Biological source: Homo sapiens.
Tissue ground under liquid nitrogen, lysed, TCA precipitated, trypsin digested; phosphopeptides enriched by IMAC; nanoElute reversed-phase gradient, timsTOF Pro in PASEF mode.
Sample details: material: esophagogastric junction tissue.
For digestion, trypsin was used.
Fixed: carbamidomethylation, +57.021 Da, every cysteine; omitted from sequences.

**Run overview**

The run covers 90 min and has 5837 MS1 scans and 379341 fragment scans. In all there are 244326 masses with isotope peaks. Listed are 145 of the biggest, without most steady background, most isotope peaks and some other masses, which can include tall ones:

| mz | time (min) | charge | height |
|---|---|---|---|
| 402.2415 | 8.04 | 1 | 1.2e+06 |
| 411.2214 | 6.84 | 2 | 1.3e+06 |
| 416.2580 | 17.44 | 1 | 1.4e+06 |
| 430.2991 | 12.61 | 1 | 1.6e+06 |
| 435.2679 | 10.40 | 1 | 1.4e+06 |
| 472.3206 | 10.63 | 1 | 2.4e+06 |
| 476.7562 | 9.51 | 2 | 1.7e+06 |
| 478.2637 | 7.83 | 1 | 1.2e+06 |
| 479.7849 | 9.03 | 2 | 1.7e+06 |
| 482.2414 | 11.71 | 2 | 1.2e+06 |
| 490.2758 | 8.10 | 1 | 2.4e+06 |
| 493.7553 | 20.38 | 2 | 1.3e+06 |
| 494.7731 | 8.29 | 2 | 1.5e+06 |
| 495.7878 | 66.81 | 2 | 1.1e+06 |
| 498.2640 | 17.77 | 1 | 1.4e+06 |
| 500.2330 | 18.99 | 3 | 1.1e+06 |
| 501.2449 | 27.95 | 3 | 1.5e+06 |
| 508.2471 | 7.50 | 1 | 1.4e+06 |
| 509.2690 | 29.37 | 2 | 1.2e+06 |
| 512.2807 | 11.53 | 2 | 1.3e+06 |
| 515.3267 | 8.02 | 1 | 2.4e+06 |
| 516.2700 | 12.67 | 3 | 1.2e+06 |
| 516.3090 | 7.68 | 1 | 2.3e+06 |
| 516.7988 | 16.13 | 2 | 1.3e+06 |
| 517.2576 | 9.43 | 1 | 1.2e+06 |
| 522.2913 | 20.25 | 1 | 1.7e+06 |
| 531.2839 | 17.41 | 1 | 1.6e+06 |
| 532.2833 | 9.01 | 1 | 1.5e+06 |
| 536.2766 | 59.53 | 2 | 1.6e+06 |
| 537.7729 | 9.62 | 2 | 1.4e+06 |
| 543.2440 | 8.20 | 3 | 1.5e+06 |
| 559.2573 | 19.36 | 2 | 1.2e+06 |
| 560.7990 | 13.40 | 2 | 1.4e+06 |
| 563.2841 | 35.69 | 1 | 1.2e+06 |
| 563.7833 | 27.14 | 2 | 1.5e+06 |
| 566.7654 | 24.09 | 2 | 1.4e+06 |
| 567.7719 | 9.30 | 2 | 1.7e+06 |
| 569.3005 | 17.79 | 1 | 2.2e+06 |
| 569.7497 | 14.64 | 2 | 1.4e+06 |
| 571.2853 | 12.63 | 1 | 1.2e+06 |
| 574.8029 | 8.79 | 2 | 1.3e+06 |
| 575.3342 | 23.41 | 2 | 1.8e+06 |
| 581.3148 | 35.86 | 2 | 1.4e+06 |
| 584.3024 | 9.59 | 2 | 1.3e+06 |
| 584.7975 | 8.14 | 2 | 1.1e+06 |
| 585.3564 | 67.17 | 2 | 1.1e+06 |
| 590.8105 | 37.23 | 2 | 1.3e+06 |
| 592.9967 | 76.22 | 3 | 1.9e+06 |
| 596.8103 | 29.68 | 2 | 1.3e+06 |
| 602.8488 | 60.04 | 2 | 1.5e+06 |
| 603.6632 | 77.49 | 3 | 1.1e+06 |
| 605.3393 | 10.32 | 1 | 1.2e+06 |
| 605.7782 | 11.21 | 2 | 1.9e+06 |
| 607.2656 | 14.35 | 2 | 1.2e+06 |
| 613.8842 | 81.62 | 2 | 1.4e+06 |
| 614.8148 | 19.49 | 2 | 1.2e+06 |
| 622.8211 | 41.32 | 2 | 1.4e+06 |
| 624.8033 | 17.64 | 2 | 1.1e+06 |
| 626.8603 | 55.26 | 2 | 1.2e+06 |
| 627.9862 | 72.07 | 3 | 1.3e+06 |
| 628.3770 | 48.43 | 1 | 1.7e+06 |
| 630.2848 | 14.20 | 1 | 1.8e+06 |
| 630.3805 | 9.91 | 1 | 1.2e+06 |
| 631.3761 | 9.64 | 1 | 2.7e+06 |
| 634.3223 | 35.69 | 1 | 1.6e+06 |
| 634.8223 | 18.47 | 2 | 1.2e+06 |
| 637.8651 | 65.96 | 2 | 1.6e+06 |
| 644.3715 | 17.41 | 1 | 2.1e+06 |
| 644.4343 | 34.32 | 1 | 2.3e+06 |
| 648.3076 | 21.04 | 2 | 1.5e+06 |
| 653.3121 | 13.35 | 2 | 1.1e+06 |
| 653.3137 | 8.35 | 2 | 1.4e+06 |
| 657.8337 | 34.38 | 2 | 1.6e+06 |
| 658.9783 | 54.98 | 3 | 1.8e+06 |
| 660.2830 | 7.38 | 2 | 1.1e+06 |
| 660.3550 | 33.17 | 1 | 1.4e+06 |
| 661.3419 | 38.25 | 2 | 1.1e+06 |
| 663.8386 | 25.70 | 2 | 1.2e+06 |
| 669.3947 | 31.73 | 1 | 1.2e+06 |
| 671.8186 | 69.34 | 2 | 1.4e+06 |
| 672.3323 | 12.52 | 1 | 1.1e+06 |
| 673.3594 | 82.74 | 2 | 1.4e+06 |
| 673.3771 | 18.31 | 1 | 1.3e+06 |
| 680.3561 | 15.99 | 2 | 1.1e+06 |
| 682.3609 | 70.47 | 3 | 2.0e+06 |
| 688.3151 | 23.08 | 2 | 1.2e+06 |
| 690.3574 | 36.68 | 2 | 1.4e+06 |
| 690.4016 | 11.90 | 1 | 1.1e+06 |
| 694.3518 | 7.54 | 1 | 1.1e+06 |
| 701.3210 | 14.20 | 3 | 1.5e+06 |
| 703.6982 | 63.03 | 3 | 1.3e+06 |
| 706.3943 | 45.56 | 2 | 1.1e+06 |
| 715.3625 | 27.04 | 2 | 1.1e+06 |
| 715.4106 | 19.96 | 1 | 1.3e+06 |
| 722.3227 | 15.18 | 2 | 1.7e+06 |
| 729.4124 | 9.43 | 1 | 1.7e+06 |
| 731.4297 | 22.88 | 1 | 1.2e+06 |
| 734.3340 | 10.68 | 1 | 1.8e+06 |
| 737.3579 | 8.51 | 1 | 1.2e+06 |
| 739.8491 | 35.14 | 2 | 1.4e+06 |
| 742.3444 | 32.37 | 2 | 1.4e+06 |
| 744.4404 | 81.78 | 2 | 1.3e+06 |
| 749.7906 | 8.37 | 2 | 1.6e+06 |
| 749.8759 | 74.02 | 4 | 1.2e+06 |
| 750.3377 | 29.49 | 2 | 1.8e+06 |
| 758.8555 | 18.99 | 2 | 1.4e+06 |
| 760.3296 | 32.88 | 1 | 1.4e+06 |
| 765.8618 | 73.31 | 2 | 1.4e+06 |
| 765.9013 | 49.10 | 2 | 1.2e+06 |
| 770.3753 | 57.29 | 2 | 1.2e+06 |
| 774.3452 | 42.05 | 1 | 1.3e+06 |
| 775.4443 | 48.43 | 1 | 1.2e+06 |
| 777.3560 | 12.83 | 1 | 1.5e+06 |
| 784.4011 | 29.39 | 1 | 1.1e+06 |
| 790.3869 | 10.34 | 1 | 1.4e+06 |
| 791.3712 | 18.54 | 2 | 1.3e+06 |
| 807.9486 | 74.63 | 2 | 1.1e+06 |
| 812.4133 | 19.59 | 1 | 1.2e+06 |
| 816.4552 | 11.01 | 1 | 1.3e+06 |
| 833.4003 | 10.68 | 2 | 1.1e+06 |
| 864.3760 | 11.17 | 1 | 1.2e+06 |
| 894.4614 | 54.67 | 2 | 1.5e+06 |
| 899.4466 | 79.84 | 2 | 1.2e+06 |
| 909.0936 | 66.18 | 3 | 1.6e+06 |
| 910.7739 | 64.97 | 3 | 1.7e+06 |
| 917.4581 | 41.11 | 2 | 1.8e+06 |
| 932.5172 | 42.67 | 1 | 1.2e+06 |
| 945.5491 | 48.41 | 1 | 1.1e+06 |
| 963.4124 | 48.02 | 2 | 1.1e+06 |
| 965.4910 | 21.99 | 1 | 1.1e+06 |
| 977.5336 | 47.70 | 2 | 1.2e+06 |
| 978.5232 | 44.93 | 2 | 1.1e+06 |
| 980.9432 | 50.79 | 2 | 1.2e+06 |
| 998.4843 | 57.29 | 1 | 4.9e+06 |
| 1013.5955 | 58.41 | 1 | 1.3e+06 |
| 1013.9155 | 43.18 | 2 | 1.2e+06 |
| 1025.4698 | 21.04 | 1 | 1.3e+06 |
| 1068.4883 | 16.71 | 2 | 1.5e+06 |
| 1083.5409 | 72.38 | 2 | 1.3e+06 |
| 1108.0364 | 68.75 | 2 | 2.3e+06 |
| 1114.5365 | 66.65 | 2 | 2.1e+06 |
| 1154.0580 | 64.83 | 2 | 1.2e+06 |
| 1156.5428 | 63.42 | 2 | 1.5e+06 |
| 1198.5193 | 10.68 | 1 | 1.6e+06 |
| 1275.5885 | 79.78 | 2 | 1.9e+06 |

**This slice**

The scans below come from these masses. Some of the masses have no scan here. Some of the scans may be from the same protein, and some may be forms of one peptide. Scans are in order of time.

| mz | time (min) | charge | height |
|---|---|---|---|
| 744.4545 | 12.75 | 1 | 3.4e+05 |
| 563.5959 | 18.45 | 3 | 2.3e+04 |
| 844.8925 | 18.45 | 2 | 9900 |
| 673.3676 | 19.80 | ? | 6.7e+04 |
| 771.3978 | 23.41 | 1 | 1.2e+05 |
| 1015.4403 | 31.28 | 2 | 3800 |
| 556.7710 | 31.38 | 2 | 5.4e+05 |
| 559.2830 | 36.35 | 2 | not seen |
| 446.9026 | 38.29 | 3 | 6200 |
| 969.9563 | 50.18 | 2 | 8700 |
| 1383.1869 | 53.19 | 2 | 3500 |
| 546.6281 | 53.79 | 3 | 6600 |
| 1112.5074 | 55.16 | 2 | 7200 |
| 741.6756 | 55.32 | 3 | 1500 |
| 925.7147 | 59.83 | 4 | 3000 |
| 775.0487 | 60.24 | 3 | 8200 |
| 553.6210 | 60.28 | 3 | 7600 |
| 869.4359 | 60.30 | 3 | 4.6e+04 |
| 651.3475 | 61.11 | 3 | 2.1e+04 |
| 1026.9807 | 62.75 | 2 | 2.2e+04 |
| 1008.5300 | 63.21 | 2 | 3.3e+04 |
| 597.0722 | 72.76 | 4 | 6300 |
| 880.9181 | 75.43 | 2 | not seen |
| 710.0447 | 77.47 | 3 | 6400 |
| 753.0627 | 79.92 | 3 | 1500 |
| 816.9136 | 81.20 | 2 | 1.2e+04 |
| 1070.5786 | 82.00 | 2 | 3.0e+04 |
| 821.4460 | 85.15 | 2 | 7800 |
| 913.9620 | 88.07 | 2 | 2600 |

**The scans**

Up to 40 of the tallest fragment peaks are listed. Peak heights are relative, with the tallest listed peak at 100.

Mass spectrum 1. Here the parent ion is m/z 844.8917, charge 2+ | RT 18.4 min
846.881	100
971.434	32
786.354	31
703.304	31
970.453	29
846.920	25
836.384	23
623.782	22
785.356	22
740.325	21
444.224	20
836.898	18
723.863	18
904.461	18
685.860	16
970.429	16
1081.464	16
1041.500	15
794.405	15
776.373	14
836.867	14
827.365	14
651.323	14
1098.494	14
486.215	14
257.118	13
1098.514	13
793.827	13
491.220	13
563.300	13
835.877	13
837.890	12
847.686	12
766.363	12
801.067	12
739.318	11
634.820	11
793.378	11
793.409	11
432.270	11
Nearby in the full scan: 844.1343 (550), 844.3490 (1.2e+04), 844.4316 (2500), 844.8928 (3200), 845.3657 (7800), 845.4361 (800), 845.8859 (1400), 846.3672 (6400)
Explained peaks: 785.356: y7 | 970.429: y9 +GQ | 1098.494: y10 +Q | 703.304: y12²⁺ +CF | 444.224: b4 | 776.373: b7 +FQG | 1041.500: b9 +QH | 1098.514: b10 +G | 1081.464: y10-NH3 | 835.877: parent-H2O²⁺ | 836.384: parent-NH3²⁺
Potential peptides:
- LVACFQGQHGTDAER (confident)

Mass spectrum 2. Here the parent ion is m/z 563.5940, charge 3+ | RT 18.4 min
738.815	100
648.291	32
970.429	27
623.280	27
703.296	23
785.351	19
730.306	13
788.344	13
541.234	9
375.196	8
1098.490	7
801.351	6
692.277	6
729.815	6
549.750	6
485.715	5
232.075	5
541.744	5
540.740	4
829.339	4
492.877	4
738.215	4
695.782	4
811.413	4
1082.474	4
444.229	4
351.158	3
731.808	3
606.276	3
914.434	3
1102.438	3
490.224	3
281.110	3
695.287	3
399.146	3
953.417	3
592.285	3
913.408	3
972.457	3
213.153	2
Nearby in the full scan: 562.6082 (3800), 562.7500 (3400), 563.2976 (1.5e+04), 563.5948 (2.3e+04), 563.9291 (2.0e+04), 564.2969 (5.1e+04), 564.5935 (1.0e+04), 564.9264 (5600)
Same neutral mass as scan 1, in a different charge state and at about the same time. Shared peaks include that scan's b4, y7, y9, y10 and y12²⁺.
Explained peaks: 375.196: y3 +AER | 490.224: y4 +D | 648.291: y6 +GT | 785.351: y7 +H | 913.408: y8 +Q | 970.429: y9 +G | 485.715: y9²⁺ | 1098.490: y10 +Q | 549.750: y10²⁺ | 623.280: y11²⁺ +F | 703.296: y12²⁺ +C | 738.815: y13²⁺ +A | 492.877: y13³⁺ | 788.344: y14²⁺ +V | 444.229: b4 | 540.740: y10-H2O²⁺ | 541.234: y10-NH3²⁺ | 729.815: y13-H2O²⁺ | 730.306: y13-NH3²⁺ | 232.075: int. AC
Potential peptides:
- LVACFQGQHGTDAER (confident)

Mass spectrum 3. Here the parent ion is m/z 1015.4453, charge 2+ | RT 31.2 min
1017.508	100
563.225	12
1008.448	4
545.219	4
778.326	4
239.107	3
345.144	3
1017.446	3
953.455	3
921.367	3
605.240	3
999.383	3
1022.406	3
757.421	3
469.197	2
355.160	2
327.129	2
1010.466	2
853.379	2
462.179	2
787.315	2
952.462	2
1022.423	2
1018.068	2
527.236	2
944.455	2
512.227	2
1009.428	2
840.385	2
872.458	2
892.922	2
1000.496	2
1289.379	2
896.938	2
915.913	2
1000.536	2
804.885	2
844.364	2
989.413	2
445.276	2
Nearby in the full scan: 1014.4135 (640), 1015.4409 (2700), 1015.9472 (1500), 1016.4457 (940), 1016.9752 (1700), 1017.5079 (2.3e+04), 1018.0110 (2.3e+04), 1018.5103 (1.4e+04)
Explained peaks: 239.107: y2 +GY | 1008.448: y9 | 462.179: b5 | 563.225: b6 +T | 921.367: b10 | 1022.423: b11 +T | 545.219: b6-H2O
Potential peptides:
- TSESGTPSSSTPQENTISGY (fairly confident)

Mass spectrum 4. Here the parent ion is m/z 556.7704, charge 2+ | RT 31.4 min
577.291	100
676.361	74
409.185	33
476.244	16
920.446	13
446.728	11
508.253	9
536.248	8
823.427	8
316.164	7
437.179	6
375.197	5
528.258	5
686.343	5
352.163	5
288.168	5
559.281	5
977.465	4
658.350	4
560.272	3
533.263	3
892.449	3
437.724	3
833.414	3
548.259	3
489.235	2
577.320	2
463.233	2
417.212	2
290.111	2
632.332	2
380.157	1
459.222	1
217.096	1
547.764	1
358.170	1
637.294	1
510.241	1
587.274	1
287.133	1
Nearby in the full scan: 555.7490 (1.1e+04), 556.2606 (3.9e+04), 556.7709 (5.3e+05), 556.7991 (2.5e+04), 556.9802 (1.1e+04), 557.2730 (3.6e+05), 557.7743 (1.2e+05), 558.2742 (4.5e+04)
Explained peaks: no ion series assigned
Potential peptides: unknown

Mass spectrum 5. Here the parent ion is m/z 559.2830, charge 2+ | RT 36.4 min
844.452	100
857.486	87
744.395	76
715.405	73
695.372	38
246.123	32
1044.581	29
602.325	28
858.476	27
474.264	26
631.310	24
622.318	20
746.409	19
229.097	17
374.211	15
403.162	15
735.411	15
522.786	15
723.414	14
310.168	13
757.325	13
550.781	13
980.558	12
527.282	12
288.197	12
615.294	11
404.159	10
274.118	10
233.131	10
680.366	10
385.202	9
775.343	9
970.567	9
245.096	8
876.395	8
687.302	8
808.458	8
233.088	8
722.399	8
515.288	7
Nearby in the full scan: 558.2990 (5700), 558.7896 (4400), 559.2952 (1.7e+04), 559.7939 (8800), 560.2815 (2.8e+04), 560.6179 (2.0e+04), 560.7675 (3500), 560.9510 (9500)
Explained peaks: 288.197: y2 +LR | 474.264: y4 +GE | 602.325: y5 +Q | 715.405: y6 +L | 844.452: y7 +E | 274.118: b2 +CL | 403.162: b3 +E | 246.123: a2 | 550.781: parent-NH3²⁺
Potential peptides:
- CLELQGELR (confident)
Probable second peptide in the scan: M(ox)ILLEVNNR (2+, m/z 559.30): 374.211: b3 | 631.310: y5 | 744.395: y6 | 970.567: y8

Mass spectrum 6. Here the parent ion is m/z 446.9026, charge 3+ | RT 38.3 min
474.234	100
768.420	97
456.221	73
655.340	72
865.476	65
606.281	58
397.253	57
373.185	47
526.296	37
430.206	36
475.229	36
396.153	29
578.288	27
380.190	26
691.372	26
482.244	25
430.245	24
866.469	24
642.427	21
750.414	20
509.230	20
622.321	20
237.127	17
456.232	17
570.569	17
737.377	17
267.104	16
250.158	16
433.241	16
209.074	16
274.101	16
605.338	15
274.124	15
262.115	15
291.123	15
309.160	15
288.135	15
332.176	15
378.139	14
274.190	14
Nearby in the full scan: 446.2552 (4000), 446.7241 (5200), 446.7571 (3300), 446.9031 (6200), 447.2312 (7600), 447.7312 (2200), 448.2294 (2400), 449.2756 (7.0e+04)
Explained peaks: 397.253: y3 +HLK | 526.296: y4 +E | 655.340: y5 +E | 768.420: y6 +L | 865.476: y7 +P | 433.241: y7²⁺ | 373.185: b4 | 474.234: b5 +T | 750.414: y6-H2O | 456.221: b5-H2O | 378.139: int. EEH-H2O | 380.190: int. EHL | 396.153: int. EEH | 509.230: int. LEEH
Potential peptides:
- PAFGTPLEEHLK (confident)

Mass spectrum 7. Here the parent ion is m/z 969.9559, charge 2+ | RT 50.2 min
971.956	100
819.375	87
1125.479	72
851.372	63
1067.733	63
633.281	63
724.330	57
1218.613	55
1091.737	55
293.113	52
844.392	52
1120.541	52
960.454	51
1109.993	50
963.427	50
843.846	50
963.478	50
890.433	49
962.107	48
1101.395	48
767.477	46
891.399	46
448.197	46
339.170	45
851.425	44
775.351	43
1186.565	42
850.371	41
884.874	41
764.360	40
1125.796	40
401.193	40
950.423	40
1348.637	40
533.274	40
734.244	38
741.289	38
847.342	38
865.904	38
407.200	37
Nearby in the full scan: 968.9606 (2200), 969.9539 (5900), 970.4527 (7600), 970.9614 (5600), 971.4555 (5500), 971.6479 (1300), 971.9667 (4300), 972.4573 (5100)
Explained peaks: 633.281: y5 | 819.375: y7 +SV | 890.433: y8 +A | 1218.613: y11 +TQV | 950.423: b7 | 1120.541: b9 +VA
Potential peptides:
- LYEEWTQVASVQDQDK (leaning)

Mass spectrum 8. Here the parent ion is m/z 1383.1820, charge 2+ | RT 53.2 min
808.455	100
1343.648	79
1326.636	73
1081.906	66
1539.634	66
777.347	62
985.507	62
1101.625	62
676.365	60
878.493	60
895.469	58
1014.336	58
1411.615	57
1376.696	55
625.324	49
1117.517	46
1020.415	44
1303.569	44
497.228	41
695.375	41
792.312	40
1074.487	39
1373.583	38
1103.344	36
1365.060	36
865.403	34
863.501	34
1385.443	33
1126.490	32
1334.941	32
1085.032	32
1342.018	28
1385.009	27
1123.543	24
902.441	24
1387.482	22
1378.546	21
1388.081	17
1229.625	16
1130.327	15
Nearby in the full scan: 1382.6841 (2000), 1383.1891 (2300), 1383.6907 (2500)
Explained peaks: no ion series assigned
Potential peptides: unknown

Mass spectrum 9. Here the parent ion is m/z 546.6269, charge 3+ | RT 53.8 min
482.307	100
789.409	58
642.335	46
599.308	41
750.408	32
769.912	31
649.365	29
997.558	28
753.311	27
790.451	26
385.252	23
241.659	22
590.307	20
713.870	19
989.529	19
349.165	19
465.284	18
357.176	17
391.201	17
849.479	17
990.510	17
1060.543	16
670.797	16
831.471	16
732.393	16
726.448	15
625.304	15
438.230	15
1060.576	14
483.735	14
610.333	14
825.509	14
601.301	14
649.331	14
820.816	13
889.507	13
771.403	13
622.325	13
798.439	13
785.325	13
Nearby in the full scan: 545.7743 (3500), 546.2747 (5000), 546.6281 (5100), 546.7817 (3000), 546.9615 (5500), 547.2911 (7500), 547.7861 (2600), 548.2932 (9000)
Explained peaks: 385.252: y3 +PLR | 482.307: y4 +P | 241.659: y4²⁺ | 642.335: y5 +C | 789.409: y6 +F | 989.529: y8 +TV | 1060.576: y9 +A | 599.308: y10²⁺ +H | 769.912: y13²⁺ +LEV | 649.365: b6 | 750.408: b7 +T | 849.479: b8 +V | 732.393: b13²⁺ | 465.284: y4-NH3 | 625.304: y5-NH3 | 590.307: y10-H2O²⁺ | 831.471: b8-H2O
Potential peptides:
- VLEVHATVFCPPLR (confident)

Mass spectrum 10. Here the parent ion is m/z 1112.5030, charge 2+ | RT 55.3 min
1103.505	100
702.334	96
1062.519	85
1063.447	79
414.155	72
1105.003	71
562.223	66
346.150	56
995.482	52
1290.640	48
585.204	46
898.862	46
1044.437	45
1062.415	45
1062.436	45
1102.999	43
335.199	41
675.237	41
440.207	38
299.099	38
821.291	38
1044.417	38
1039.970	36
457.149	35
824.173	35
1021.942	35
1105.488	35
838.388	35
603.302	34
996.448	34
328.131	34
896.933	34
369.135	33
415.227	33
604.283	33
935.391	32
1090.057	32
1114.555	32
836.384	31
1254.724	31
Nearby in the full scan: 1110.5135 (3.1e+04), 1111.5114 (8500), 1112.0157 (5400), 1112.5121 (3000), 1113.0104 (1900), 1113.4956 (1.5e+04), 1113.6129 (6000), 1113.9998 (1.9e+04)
Explained peaks: 335.199: y3 +TSK | 702.334: y6 +ETH | 1062.519: y9 +FNV | 1290.640: y11 +Q(deam)V | 896.933: y15²⁺ | 821.291: b7 | 995.482: y17-H2O²⁺ | 414.155: b4-H2O | 1103.505: parent-H2O²⁺
Potential peptides:
- SESQEEMLQ(deam)VFNVETHTSK (doubtful)

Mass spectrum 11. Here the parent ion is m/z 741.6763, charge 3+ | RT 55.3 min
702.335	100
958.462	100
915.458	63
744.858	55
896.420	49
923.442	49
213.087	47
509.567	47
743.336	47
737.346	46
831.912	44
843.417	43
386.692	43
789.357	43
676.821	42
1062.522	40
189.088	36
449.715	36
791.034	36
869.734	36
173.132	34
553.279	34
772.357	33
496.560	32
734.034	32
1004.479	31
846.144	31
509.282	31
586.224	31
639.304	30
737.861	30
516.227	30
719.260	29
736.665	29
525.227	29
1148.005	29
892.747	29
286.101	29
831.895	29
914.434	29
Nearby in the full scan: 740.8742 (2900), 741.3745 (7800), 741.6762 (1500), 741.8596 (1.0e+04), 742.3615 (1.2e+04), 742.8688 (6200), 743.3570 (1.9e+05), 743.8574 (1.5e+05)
Explained peaks: 702.335: y6 | 915.458: y8 +NV | 1062.522: y9 +F | 831.912: y14²⁺ | 896.420: y15²⁺ +E | 449.715: y8-NH3²⁺ | 286.101: b3-H2O | 189.088: a2
Potential peptides:
- SESQEEMLQVFNVETHTSK (fairly confident)

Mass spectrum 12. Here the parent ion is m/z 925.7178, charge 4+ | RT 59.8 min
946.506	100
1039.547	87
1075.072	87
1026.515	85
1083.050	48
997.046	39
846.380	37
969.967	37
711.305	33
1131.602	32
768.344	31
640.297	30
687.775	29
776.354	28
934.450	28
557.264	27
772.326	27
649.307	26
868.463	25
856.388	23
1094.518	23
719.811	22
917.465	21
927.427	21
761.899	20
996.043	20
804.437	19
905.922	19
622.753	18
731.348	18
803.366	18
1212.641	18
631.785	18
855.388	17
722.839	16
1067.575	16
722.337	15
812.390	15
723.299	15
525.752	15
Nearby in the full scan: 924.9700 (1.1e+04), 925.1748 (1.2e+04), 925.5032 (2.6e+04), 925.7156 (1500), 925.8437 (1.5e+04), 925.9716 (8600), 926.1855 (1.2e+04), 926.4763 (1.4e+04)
Explained peaks: 868.463: y15²⁺ | 946.506: y17²⁺ +GV | 996.043: y18²⁺ +V | 1039.547: y19²⁺ +S | 1075.072: y20²⁺ +A | 1131.602: y21²⁺ +L | 804.437: b8 | 719.811: b13²⁺ | 776.354: b14²⁺ +L | 855.388: b16²⁺ +AS | 711.305: b13-NH3²⁺ | 803.366: b15-NH3²⁺ | 846.380: b16-H2O²⁺
Potential peptides:
- GNTPLHLACEQGCLASVGVLTQSCTTPHLHSILK (tentative)

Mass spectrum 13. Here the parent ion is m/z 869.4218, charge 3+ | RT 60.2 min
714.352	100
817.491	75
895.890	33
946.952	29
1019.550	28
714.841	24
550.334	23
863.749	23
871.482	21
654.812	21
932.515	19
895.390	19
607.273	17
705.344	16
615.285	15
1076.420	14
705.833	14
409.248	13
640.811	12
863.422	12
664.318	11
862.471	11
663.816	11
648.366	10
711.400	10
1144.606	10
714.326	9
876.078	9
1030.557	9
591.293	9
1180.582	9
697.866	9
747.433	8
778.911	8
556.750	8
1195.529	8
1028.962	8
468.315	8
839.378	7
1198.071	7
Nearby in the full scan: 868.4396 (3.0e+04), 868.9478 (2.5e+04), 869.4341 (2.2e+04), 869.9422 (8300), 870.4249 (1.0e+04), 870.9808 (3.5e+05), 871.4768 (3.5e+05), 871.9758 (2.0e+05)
Explained peaks: 550.334: y4 | 817.491: y7 +PGI | 409.248: y7²⁺ | 932.515: y8 +D | 1019.550: y9 +S | 640.811: y11²⁺ +TC | 946.952: y17²⁺ | 615.285: b5 | 714.352: b6 +V | 556.750: b10²⁺ | 607.273: b11²⁺ +T | 663.816: b12²⁺ +L | 895.390: b16²⁺ | 1028.962: b19²⁺ +PGI | 1195.529: b11-H2O | 654.812: b12-H2O²⁺ | 705.833: b13-NH3²⁺ | 863.422: parent-H2O³⁺ | 863.749: parent-NH3³⁺ | 664.318: b12²⁺ M+1 | 895.890: b16²⁺ M+1
Potential peptides:
- YNSHLVPEDGTLTCSDPGIYVLR (fairly confident)

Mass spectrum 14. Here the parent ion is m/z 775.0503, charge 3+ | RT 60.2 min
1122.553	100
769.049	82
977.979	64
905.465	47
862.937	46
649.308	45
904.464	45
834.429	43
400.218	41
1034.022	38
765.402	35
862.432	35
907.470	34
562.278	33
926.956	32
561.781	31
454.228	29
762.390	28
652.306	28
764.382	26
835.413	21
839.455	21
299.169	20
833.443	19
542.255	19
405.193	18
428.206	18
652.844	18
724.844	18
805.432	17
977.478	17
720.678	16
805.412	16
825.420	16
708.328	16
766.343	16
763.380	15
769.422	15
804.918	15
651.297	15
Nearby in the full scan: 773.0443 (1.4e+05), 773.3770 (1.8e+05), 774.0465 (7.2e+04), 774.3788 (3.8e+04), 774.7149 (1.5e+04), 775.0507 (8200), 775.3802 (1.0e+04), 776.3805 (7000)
Explained peaks: 405.193: y3 +EEK | 542.255: y4 +H | 839.455: y7 +AII | 804.918: y14²⁺ | 862.432: y15²⁺ +D | 926.956: y16²⁺ +E | 977.478: y17²⁺ +T | 1034.022: y18²⁺ +L | 454.228: b4-NH3 | 769.049: parent-H2O³⁺ | 862.937: y15²⁺ M+1
Potential peptides:
- QQLTEDGDSFLHLAIIHEEK (fairly confident)

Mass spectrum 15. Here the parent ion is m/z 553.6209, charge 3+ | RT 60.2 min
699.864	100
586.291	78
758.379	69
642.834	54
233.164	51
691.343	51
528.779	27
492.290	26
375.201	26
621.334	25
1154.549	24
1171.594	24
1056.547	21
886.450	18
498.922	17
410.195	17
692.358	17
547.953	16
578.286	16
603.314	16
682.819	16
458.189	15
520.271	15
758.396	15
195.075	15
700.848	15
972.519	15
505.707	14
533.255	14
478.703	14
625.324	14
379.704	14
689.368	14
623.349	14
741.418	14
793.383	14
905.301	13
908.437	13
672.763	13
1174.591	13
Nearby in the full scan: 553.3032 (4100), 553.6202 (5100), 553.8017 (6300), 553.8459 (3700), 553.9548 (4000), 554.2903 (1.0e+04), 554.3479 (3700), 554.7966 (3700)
Explained peaks: 492.290: y4 | 621.334: y5 +E | 758.396: y6 +H | 379.704: y6²⁺ | 886.450: y7 +Q | 1056.547: y9 +GL | 528.779: y9²⁺ | 1171.594: y10 +N(deam) | 586.291: y10²⁺ | 642.834: y11²⁺ +L | 699.864: y12²⁺ +N | 375.201: b3 +FIN | 603.314: b5 +LN(deam) | 520.271: y9-NH3²⁺ | 1154.549: y10-NH3 | 691.343: y12-NH3²⁺ | 233.164: a2 | 547.953: parent-NH3³⁺
Potential peptides:
- FINLN(deam)GLQHEGIFR (confident)

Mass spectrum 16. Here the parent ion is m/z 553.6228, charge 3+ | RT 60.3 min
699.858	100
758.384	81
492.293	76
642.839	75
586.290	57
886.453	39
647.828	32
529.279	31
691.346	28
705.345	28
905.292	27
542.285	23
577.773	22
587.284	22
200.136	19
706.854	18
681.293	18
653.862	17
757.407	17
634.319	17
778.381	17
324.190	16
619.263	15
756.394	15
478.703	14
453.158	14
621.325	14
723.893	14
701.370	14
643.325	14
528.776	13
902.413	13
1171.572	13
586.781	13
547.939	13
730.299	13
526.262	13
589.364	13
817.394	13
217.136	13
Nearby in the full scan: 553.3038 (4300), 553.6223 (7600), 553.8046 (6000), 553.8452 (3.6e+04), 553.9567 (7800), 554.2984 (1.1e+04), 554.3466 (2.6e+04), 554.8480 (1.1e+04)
Same precursor as scan 15 and at about the same time. Shared peaks include scan 15's y5, y6, y7, y9²⁺, y10, y10²⁺, y11²⁺ and y12²⁺.
Explained peaks: 492.293: y4 | 621.325: y5 +E | 758.384: y6 +H | 886.453: y7 +Q | 528.776: y9²⁺ +GL | 1171.572: y10 +N(deam) | 586.290: y10²⁺ | 642.839: y11²⁺ +L | 699.858: y12²⁺ +N | 756.394: y13²⁺ +I | 577.773: y10-NH3²⁺ | 634.319: y11-NH3²⁺ | 691.346: y12-NH3²⁺ | 547.939: parent-NH3³⁺
Potential peptides:
- FINLN(deam)GLQHEGIFR (confident)

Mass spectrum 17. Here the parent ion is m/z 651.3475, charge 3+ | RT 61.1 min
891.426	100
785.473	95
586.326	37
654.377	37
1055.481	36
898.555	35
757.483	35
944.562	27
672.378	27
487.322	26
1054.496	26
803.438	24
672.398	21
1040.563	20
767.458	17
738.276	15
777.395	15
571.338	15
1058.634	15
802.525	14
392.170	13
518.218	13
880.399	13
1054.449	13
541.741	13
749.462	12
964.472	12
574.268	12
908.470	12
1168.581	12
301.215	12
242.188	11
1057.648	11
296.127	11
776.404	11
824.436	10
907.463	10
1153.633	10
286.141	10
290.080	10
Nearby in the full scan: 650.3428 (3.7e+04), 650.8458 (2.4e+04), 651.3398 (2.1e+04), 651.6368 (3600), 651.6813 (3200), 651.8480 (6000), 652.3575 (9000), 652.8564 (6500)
Explained peaks: 487.322: y5 | 776.404: y7 +CE | 891.426: y8 +D | 1054.496: y9 +Y | 571.338: b5 | 672.398: b6 +T | 785.473: b7 +I | 898.555: b8 +I | 242.188: y2-H2O | 654.377: b6-H2O | 767.458: b7-H2O | 757.483: a7 | 290.080: int. CE
Potential peptides:
- KVETITIIYDCEGLGLK (fairly confident)

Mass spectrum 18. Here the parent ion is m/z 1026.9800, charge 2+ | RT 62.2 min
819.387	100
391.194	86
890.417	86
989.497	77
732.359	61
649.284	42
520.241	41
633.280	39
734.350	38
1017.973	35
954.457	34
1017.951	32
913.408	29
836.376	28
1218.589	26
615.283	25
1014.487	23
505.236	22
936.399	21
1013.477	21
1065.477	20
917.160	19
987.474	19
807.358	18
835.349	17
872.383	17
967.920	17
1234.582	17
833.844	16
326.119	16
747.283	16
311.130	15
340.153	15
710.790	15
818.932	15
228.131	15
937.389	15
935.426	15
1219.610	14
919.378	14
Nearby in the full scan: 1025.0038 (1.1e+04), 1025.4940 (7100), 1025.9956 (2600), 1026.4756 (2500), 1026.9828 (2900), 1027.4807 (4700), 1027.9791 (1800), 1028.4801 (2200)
Explained peaks: 633.280: y5 | 732.359: y6 +V | 819.387: y7 +S | 890.417: y8 +A | 989.497: y9 +V | 1218.589: y11 +TQ | 913.408: y15²⁺ | 228.131: b2 +NL | 391.194: b3 +Y | 520.241: b4 +E | 649.284: b5 +E | 835.349: b6 +W | 936.399: b7 +T | 1234.582: b10 +QVA | 615.283: y5-H2O | 919.378: b7-NH3 | 807.358: a6 | 1017.973: parent-H2O²⁺
Potential peptides:
- NLYEEWTQVASVQDQDK (confident)

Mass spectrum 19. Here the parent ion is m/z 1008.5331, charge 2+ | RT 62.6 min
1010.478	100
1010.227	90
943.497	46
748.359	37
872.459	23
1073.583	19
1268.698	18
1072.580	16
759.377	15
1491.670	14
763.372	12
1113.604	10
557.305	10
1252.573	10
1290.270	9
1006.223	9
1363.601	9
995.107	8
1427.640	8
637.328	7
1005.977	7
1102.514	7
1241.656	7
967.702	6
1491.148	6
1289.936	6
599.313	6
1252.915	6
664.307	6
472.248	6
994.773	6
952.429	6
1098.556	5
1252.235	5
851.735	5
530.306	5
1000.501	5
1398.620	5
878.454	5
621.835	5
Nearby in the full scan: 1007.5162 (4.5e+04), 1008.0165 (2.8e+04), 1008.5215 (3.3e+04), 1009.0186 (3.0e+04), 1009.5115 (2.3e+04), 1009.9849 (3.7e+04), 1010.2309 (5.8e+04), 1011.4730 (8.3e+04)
Explained peaks: 664.307: y5 | 763.372: y6 +V | 1072.580: y9 +PLV | 1268.698: y11 +PV | 878.454: y16²⁺ | 748.359: b7 | 1073.583: y9 M+1
Potential peptides:
- FIQSSGQPVPLVVESCIR (fairly confident)

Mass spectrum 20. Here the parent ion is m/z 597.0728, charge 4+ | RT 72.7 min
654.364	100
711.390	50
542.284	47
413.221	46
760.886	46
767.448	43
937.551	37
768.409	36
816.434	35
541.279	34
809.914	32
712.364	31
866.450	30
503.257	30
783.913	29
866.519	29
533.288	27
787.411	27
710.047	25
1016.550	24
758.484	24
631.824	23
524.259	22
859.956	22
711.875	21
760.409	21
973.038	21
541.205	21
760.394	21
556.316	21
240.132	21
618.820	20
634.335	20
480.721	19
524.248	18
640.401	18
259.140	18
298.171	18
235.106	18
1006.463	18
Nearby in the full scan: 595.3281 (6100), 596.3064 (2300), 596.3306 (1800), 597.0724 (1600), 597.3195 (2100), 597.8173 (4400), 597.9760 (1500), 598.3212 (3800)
Explained peaks: 413.221: y3 +HTR | 541.279: y4 +Q | 654.364: y5 +L | 767.448: y6 +L | 866.519: y7 +V | 937.551: y8 +A | 710.047: y18³⁺ | 631.824: b11²⁺ | 760.394: b13²⁺ +WA | 809.914: b14²⁺ +V | 866.450: b15²⁺ +L | 259.140: y2-NH3 | 524.259: y4-NH3 | 240.132: b2-H2O
Potential peptides:
- KEPSLLSPLHCWAVLLQHTR (fairly confident)

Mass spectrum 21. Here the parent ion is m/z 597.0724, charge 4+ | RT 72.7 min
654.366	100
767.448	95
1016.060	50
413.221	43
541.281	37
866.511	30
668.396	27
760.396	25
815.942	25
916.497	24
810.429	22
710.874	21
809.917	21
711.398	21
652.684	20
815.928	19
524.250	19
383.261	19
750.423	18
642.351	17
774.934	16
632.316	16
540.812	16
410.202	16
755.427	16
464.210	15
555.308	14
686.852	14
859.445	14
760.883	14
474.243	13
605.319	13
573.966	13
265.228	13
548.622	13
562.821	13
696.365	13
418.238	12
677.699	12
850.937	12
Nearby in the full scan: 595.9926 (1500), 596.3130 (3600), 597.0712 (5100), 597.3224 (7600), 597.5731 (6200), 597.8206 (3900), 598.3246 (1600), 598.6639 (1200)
The same precursor as scan 20 and at about the same time. Recurring here: scan 20's b13²⁺, b14²⁺, y3, y4, y5, y6 and y7.
Explained peaks: 413.221: y3 +HTR | 541.281: y4 +Q | 654.366: y5 +L | 767.448: y6 +L | 866.511: y7 +V | 710.874: y11²⁺ | 474.243: y11³⁺ | 815.942: y13²⁺ +PL | 859.445: y14²⁺ +S | 1016.060: y17²⁺ +SLL | 677.699: y17³⁺ | 555.308: b5 | 668.396: b6 +L | 755.427: b7 +S | 760.396: b13²⁺ | 809.917: b14²⁺ +V | 524.250: y4-NH3 | 750.423: y6-NH3 | 850.937: y14-NH3²⁺
Potential peptides:
- KEPSLLSPLHCWAVLLQHTR (confident)

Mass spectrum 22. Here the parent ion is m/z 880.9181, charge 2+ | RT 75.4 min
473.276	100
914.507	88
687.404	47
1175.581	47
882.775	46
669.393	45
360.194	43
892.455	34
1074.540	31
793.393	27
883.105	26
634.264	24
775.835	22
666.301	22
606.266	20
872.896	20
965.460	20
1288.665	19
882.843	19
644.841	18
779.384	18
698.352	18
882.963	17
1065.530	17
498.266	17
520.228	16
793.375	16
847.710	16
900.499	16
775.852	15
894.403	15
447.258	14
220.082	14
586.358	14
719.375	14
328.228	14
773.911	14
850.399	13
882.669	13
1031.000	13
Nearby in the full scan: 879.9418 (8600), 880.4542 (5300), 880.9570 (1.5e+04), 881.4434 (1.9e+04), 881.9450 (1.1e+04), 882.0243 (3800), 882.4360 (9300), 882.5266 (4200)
Explained peaks: 666.301: y5 | 779.384: y6 +I | 894.403: y7 +D | 447.258: b4
Potential peptides:
- IVFSSFDADICTMVR (fairly confident)

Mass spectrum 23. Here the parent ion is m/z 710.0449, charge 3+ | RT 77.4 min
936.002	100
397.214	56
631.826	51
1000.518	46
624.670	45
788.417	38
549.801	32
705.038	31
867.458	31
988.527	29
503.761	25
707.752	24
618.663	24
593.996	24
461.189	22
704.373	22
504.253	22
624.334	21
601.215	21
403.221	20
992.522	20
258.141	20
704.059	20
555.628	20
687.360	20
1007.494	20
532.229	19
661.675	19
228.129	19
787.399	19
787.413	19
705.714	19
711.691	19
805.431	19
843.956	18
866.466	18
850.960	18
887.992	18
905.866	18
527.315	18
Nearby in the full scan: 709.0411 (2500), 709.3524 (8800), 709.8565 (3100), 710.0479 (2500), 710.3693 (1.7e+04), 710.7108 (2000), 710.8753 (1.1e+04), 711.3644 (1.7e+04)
Compared with scan 21, this peptide measures about 257.15 Da lighter. Shifted by that mass, divided by the ion's charge: scan 21's b13²⁺ to 631.826 (b11²⁺ here), y5 to 397.214 (y3 here), y13²⁺ to 687.360 (y11²⁺ here).
Explained peaks: 397.214: y3 +LQH | 687.360: y11²⁺ | 787.413: y13²⁺ +LS | 843.956: y14²⁺ +L | 936.002: y16²⁺ +PS | 624.334: y16³⁺ | 1000.518: y17²⁺ +E | 258.141: b2 +KE | 631.826: b11²⁺ | 866.466: b15²⁺ | 704.059: parent-H2O³⁺ | 704.373: parent-NH3³⁺ | 624.670: y16³⁺ M+1
Potential peptides:
- KEPSLLSPLHCWAVLLQH (tentative)

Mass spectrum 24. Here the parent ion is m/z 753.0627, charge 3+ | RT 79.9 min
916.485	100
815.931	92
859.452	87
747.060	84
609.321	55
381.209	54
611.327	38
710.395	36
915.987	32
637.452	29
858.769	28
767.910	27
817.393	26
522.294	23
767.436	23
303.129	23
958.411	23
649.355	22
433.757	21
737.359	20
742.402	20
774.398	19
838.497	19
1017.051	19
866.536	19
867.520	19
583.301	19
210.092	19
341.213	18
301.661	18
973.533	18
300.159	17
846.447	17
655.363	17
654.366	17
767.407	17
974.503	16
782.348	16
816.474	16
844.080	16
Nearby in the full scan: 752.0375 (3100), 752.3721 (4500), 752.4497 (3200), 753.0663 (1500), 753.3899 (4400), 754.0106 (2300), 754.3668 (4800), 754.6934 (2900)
Relative to scan 21, this peptide measures about 128.09 Da lighter. Shared peaks include that scan's y5, y13²⁺ and y14²⁺.
Explained peaks: 654.366: y5 | 866.536: y7 +VL | 433.757: y7²⁺ | 767.407: y12²⁺ | 815.931: y13²⁺ +P | 859.452: y14²⁺ +S | 915.987: y15²⁺ +L | 522.294: b5-H2O | 609.321: b6-H2O | 747.060: parent-H2O³⁺ | 767.910: y12²⁺ M+1
Potential peptides:
- EPSLLSPLHCWAVLLQHTR (fairly confident)

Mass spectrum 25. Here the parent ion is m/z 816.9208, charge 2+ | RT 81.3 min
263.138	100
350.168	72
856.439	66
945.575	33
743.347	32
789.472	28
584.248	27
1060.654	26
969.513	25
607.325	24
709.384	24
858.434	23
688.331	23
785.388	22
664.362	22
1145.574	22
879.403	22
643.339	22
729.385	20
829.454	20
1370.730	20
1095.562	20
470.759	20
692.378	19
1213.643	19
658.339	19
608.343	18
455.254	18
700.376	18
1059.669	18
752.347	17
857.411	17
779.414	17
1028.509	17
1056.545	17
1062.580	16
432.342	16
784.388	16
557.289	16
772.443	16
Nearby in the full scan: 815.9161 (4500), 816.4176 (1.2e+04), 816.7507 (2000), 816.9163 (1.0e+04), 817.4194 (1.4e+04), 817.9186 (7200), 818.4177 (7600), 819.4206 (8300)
Explained peaks: 263.138: y2 +PF | 350.168: y3 +S | 785.388: b7 | 856.439: b8 +A | 969.513: b9 +L | 1056.545: b10 +S | 1095.562: b11-H2O
Potential peptides:
- AAIQCLQALSGVASPF (fairly confident)

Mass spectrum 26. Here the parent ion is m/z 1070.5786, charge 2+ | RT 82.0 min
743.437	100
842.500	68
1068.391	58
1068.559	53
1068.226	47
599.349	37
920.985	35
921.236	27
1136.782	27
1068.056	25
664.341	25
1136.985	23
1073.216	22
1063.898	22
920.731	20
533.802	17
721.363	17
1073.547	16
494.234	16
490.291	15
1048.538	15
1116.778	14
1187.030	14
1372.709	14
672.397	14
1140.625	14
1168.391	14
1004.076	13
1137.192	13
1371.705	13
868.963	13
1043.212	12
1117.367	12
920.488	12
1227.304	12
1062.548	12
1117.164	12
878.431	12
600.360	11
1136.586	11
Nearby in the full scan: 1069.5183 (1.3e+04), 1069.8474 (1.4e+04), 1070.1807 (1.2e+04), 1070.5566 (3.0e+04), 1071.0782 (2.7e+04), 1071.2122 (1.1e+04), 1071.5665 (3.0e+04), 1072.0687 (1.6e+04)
Explained peaks: 599.349: y5 | 1140.625: y10
Potential peptides:
- EIVDPLYGIAEVEIPNIQK (tentative)

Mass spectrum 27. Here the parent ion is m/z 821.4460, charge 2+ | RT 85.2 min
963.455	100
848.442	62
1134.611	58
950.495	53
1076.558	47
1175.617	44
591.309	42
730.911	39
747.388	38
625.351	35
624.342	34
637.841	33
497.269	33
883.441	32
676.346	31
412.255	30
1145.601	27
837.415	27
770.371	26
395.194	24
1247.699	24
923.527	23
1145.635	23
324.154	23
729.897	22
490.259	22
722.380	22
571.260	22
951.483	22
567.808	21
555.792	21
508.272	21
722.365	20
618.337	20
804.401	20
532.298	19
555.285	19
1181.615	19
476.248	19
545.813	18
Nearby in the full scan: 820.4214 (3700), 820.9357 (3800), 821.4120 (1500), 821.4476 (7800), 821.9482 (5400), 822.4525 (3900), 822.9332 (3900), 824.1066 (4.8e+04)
Explained peaks: 324.154: y3 +TGF | 395.194: y4 +A | 508.272: y5 +I | 497.269: b5 | 722.380: b7 +PQ | 1134.611: b11 | 1247.699: b12 +I | 490.259: y5-H2O
Potential peptides:
- IAPNTPQLADIIATGF (fairly confident)

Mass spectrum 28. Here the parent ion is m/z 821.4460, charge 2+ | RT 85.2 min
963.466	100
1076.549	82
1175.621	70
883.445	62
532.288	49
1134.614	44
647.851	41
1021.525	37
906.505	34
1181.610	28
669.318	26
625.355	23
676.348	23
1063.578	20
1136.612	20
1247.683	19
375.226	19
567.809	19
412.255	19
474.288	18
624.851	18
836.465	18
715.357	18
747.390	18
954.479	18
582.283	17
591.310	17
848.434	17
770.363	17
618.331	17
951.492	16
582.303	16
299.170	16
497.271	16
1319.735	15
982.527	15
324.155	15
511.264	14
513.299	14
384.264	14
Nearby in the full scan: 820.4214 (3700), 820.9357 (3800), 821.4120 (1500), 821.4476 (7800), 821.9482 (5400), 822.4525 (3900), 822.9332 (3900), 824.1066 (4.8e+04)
Same precursor as scan 27 and at about the same time. Shared peaks include scan 27's b5, b11 and y3.
Explained peaks: 324.155: y3 +TGF | 497.271: b5 | 906.505: b9 | 1021.525: b10 +D | 1134.614: b11 +I
Potential peptides:
- IAPNTPQLADIIATGF (fairly confident)

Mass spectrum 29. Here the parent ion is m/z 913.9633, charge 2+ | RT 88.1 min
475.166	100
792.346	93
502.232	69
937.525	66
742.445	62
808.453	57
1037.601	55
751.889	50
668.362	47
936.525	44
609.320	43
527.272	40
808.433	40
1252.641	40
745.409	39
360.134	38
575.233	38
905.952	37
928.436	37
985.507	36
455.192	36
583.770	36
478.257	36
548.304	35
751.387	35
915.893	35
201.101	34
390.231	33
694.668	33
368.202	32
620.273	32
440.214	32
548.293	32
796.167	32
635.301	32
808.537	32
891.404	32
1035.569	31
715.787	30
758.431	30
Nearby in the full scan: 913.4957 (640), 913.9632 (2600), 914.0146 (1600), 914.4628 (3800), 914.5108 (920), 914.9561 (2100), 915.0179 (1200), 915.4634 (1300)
Explained peaks: 390.231: y4 | 548.304: y6 +AS | 808.453: y8 +FL | 936.525: y9 +Q | 1035.569: y10 +V | 360.134: b3 +PMM | 475.166: b4 +D | 792.346: b7 +VAF | 891.404: b8 +V | 668.362: y13-NH3²⁺
Potential peptides:
- PMMDVAFVQFLASVSGK (fairly confident)

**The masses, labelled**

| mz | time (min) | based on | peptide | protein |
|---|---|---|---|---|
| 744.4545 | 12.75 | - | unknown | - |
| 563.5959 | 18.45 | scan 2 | LVACFQGQHGTDAER | ARHGAP17 |
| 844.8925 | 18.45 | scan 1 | LVACFQGQHGTDAER | ARHGAP17 |
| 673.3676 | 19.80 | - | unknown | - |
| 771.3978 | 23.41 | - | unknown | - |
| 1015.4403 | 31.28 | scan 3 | TSESGTPSSSTPQENTISGY | KLKB1 |
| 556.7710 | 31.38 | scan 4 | unknown | - |
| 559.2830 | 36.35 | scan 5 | CLELQGELR | ARHGAP4 |
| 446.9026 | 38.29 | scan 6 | PAFGTPLEEHLK | ARHGAP17 |
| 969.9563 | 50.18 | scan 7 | LYEEWTQVASVQDQDK (uncertain) | ARHGAP17, if the peptide is right |
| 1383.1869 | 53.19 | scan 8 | unknown | - |
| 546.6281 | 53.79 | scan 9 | VLEVHATVFCPPLR | ARHGAP4 |
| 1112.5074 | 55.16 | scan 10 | SESQEEMLQ(deam)VFNVETHTSK (only a guess) | HEATR1, if the peptide is right |
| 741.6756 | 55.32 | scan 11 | SESQEEMLQVFNVETHTSK | HEATR1 |
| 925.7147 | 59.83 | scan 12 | GNTPLHLACEQGCLASVGVLTQSCTTPHLHSILK (uncertain) | NFKBIA, if the peptide is right |
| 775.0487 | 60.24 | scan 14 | QQLTEDGDSFLHLAIIHEEK | NFKBIA |
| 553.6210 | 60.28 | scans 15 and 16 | FINLN(deam)GLQHEGIFR | ARHGAP4 |
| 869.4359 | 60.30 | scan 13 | YNSHLVPEDGTLTCSDPGIYVLR | SEC14L2 |
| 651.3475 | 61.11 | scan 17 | KVETITIIYDCEGLGLK | SEC14L2 |
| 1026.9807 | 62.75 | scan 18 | NLYEEWTQVASVQDQDK | ARHGAP17 |
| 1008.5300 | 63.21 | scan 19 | FIQSSGQPVPLVVESCIR | ARHGAP4 |
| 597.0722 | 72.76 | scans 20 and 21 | KEPSLLSPLHCWAVLLQHTR | ARHGAP4 |
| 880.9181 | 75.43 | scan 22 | IVFSSFDADICTMVR | GPCPD1 |
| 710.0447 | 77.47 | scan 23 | KEPSLLSPLHCWAVLLQH (uncertain) | ARHGAP4, if the peptide is right |
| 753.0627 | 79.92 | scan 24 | EPSLLSPLHCWAVLLQHTR | ARHGAP4 |
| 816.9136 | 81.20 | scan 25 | AAIQCLQALSGVASPF | HEATR1 |
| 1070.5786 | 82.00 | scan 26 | EIVDPLYGIAEVEIPNIQK (uncertain) | ARHGAP17, if the peptide is right |
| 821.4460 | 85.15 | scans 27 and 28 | IAPNTPQLADIIATGF | NOMO1 |
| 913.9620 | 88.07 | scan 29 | PMMDVAFVQFLASVSGK | NOMO1 |

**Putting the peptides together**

- Scans 1, 2, 6 and 18: 3 peptides of Rho GTPase-activating protein 17 (ARHGAP17, Q68EM7). These scans cover residues 50-64, 248-259 and 339-355 of its 881 residues. Scans 7 and 26 may belong here too.
- Scans 5, 9, 15, 16, 19, 20, 21 and 24: 6 peptides of Rho GTPase-activating protein 4 (ARHGAP4, P98171). These scans cover residues 34-42, 92-111, 321-334 and 512-543 of its 946 residues. Scan 23 may belong here too.
- Scans 11 and 25: 2 peptides of HEAT repeat-containing protein 1 (HEATR1, Q9H583). These scans cover residues 937-952 and 1490-1508 of its 2144 residues. Scan 10 may belong here too.
- Scans 13 and 17: 2 peptides of SEC14-like protein 2 (SEC14L2, O76054). These scans cover residues 145-161 and 342-364 of its 403 residues.
- Scans 27, 28 and 29: 2 peptides of BOS complex subunit NOMO1 (NOMO1, Q15155). These scans cover residues 393-408 and 492-508 of its 1222 residues.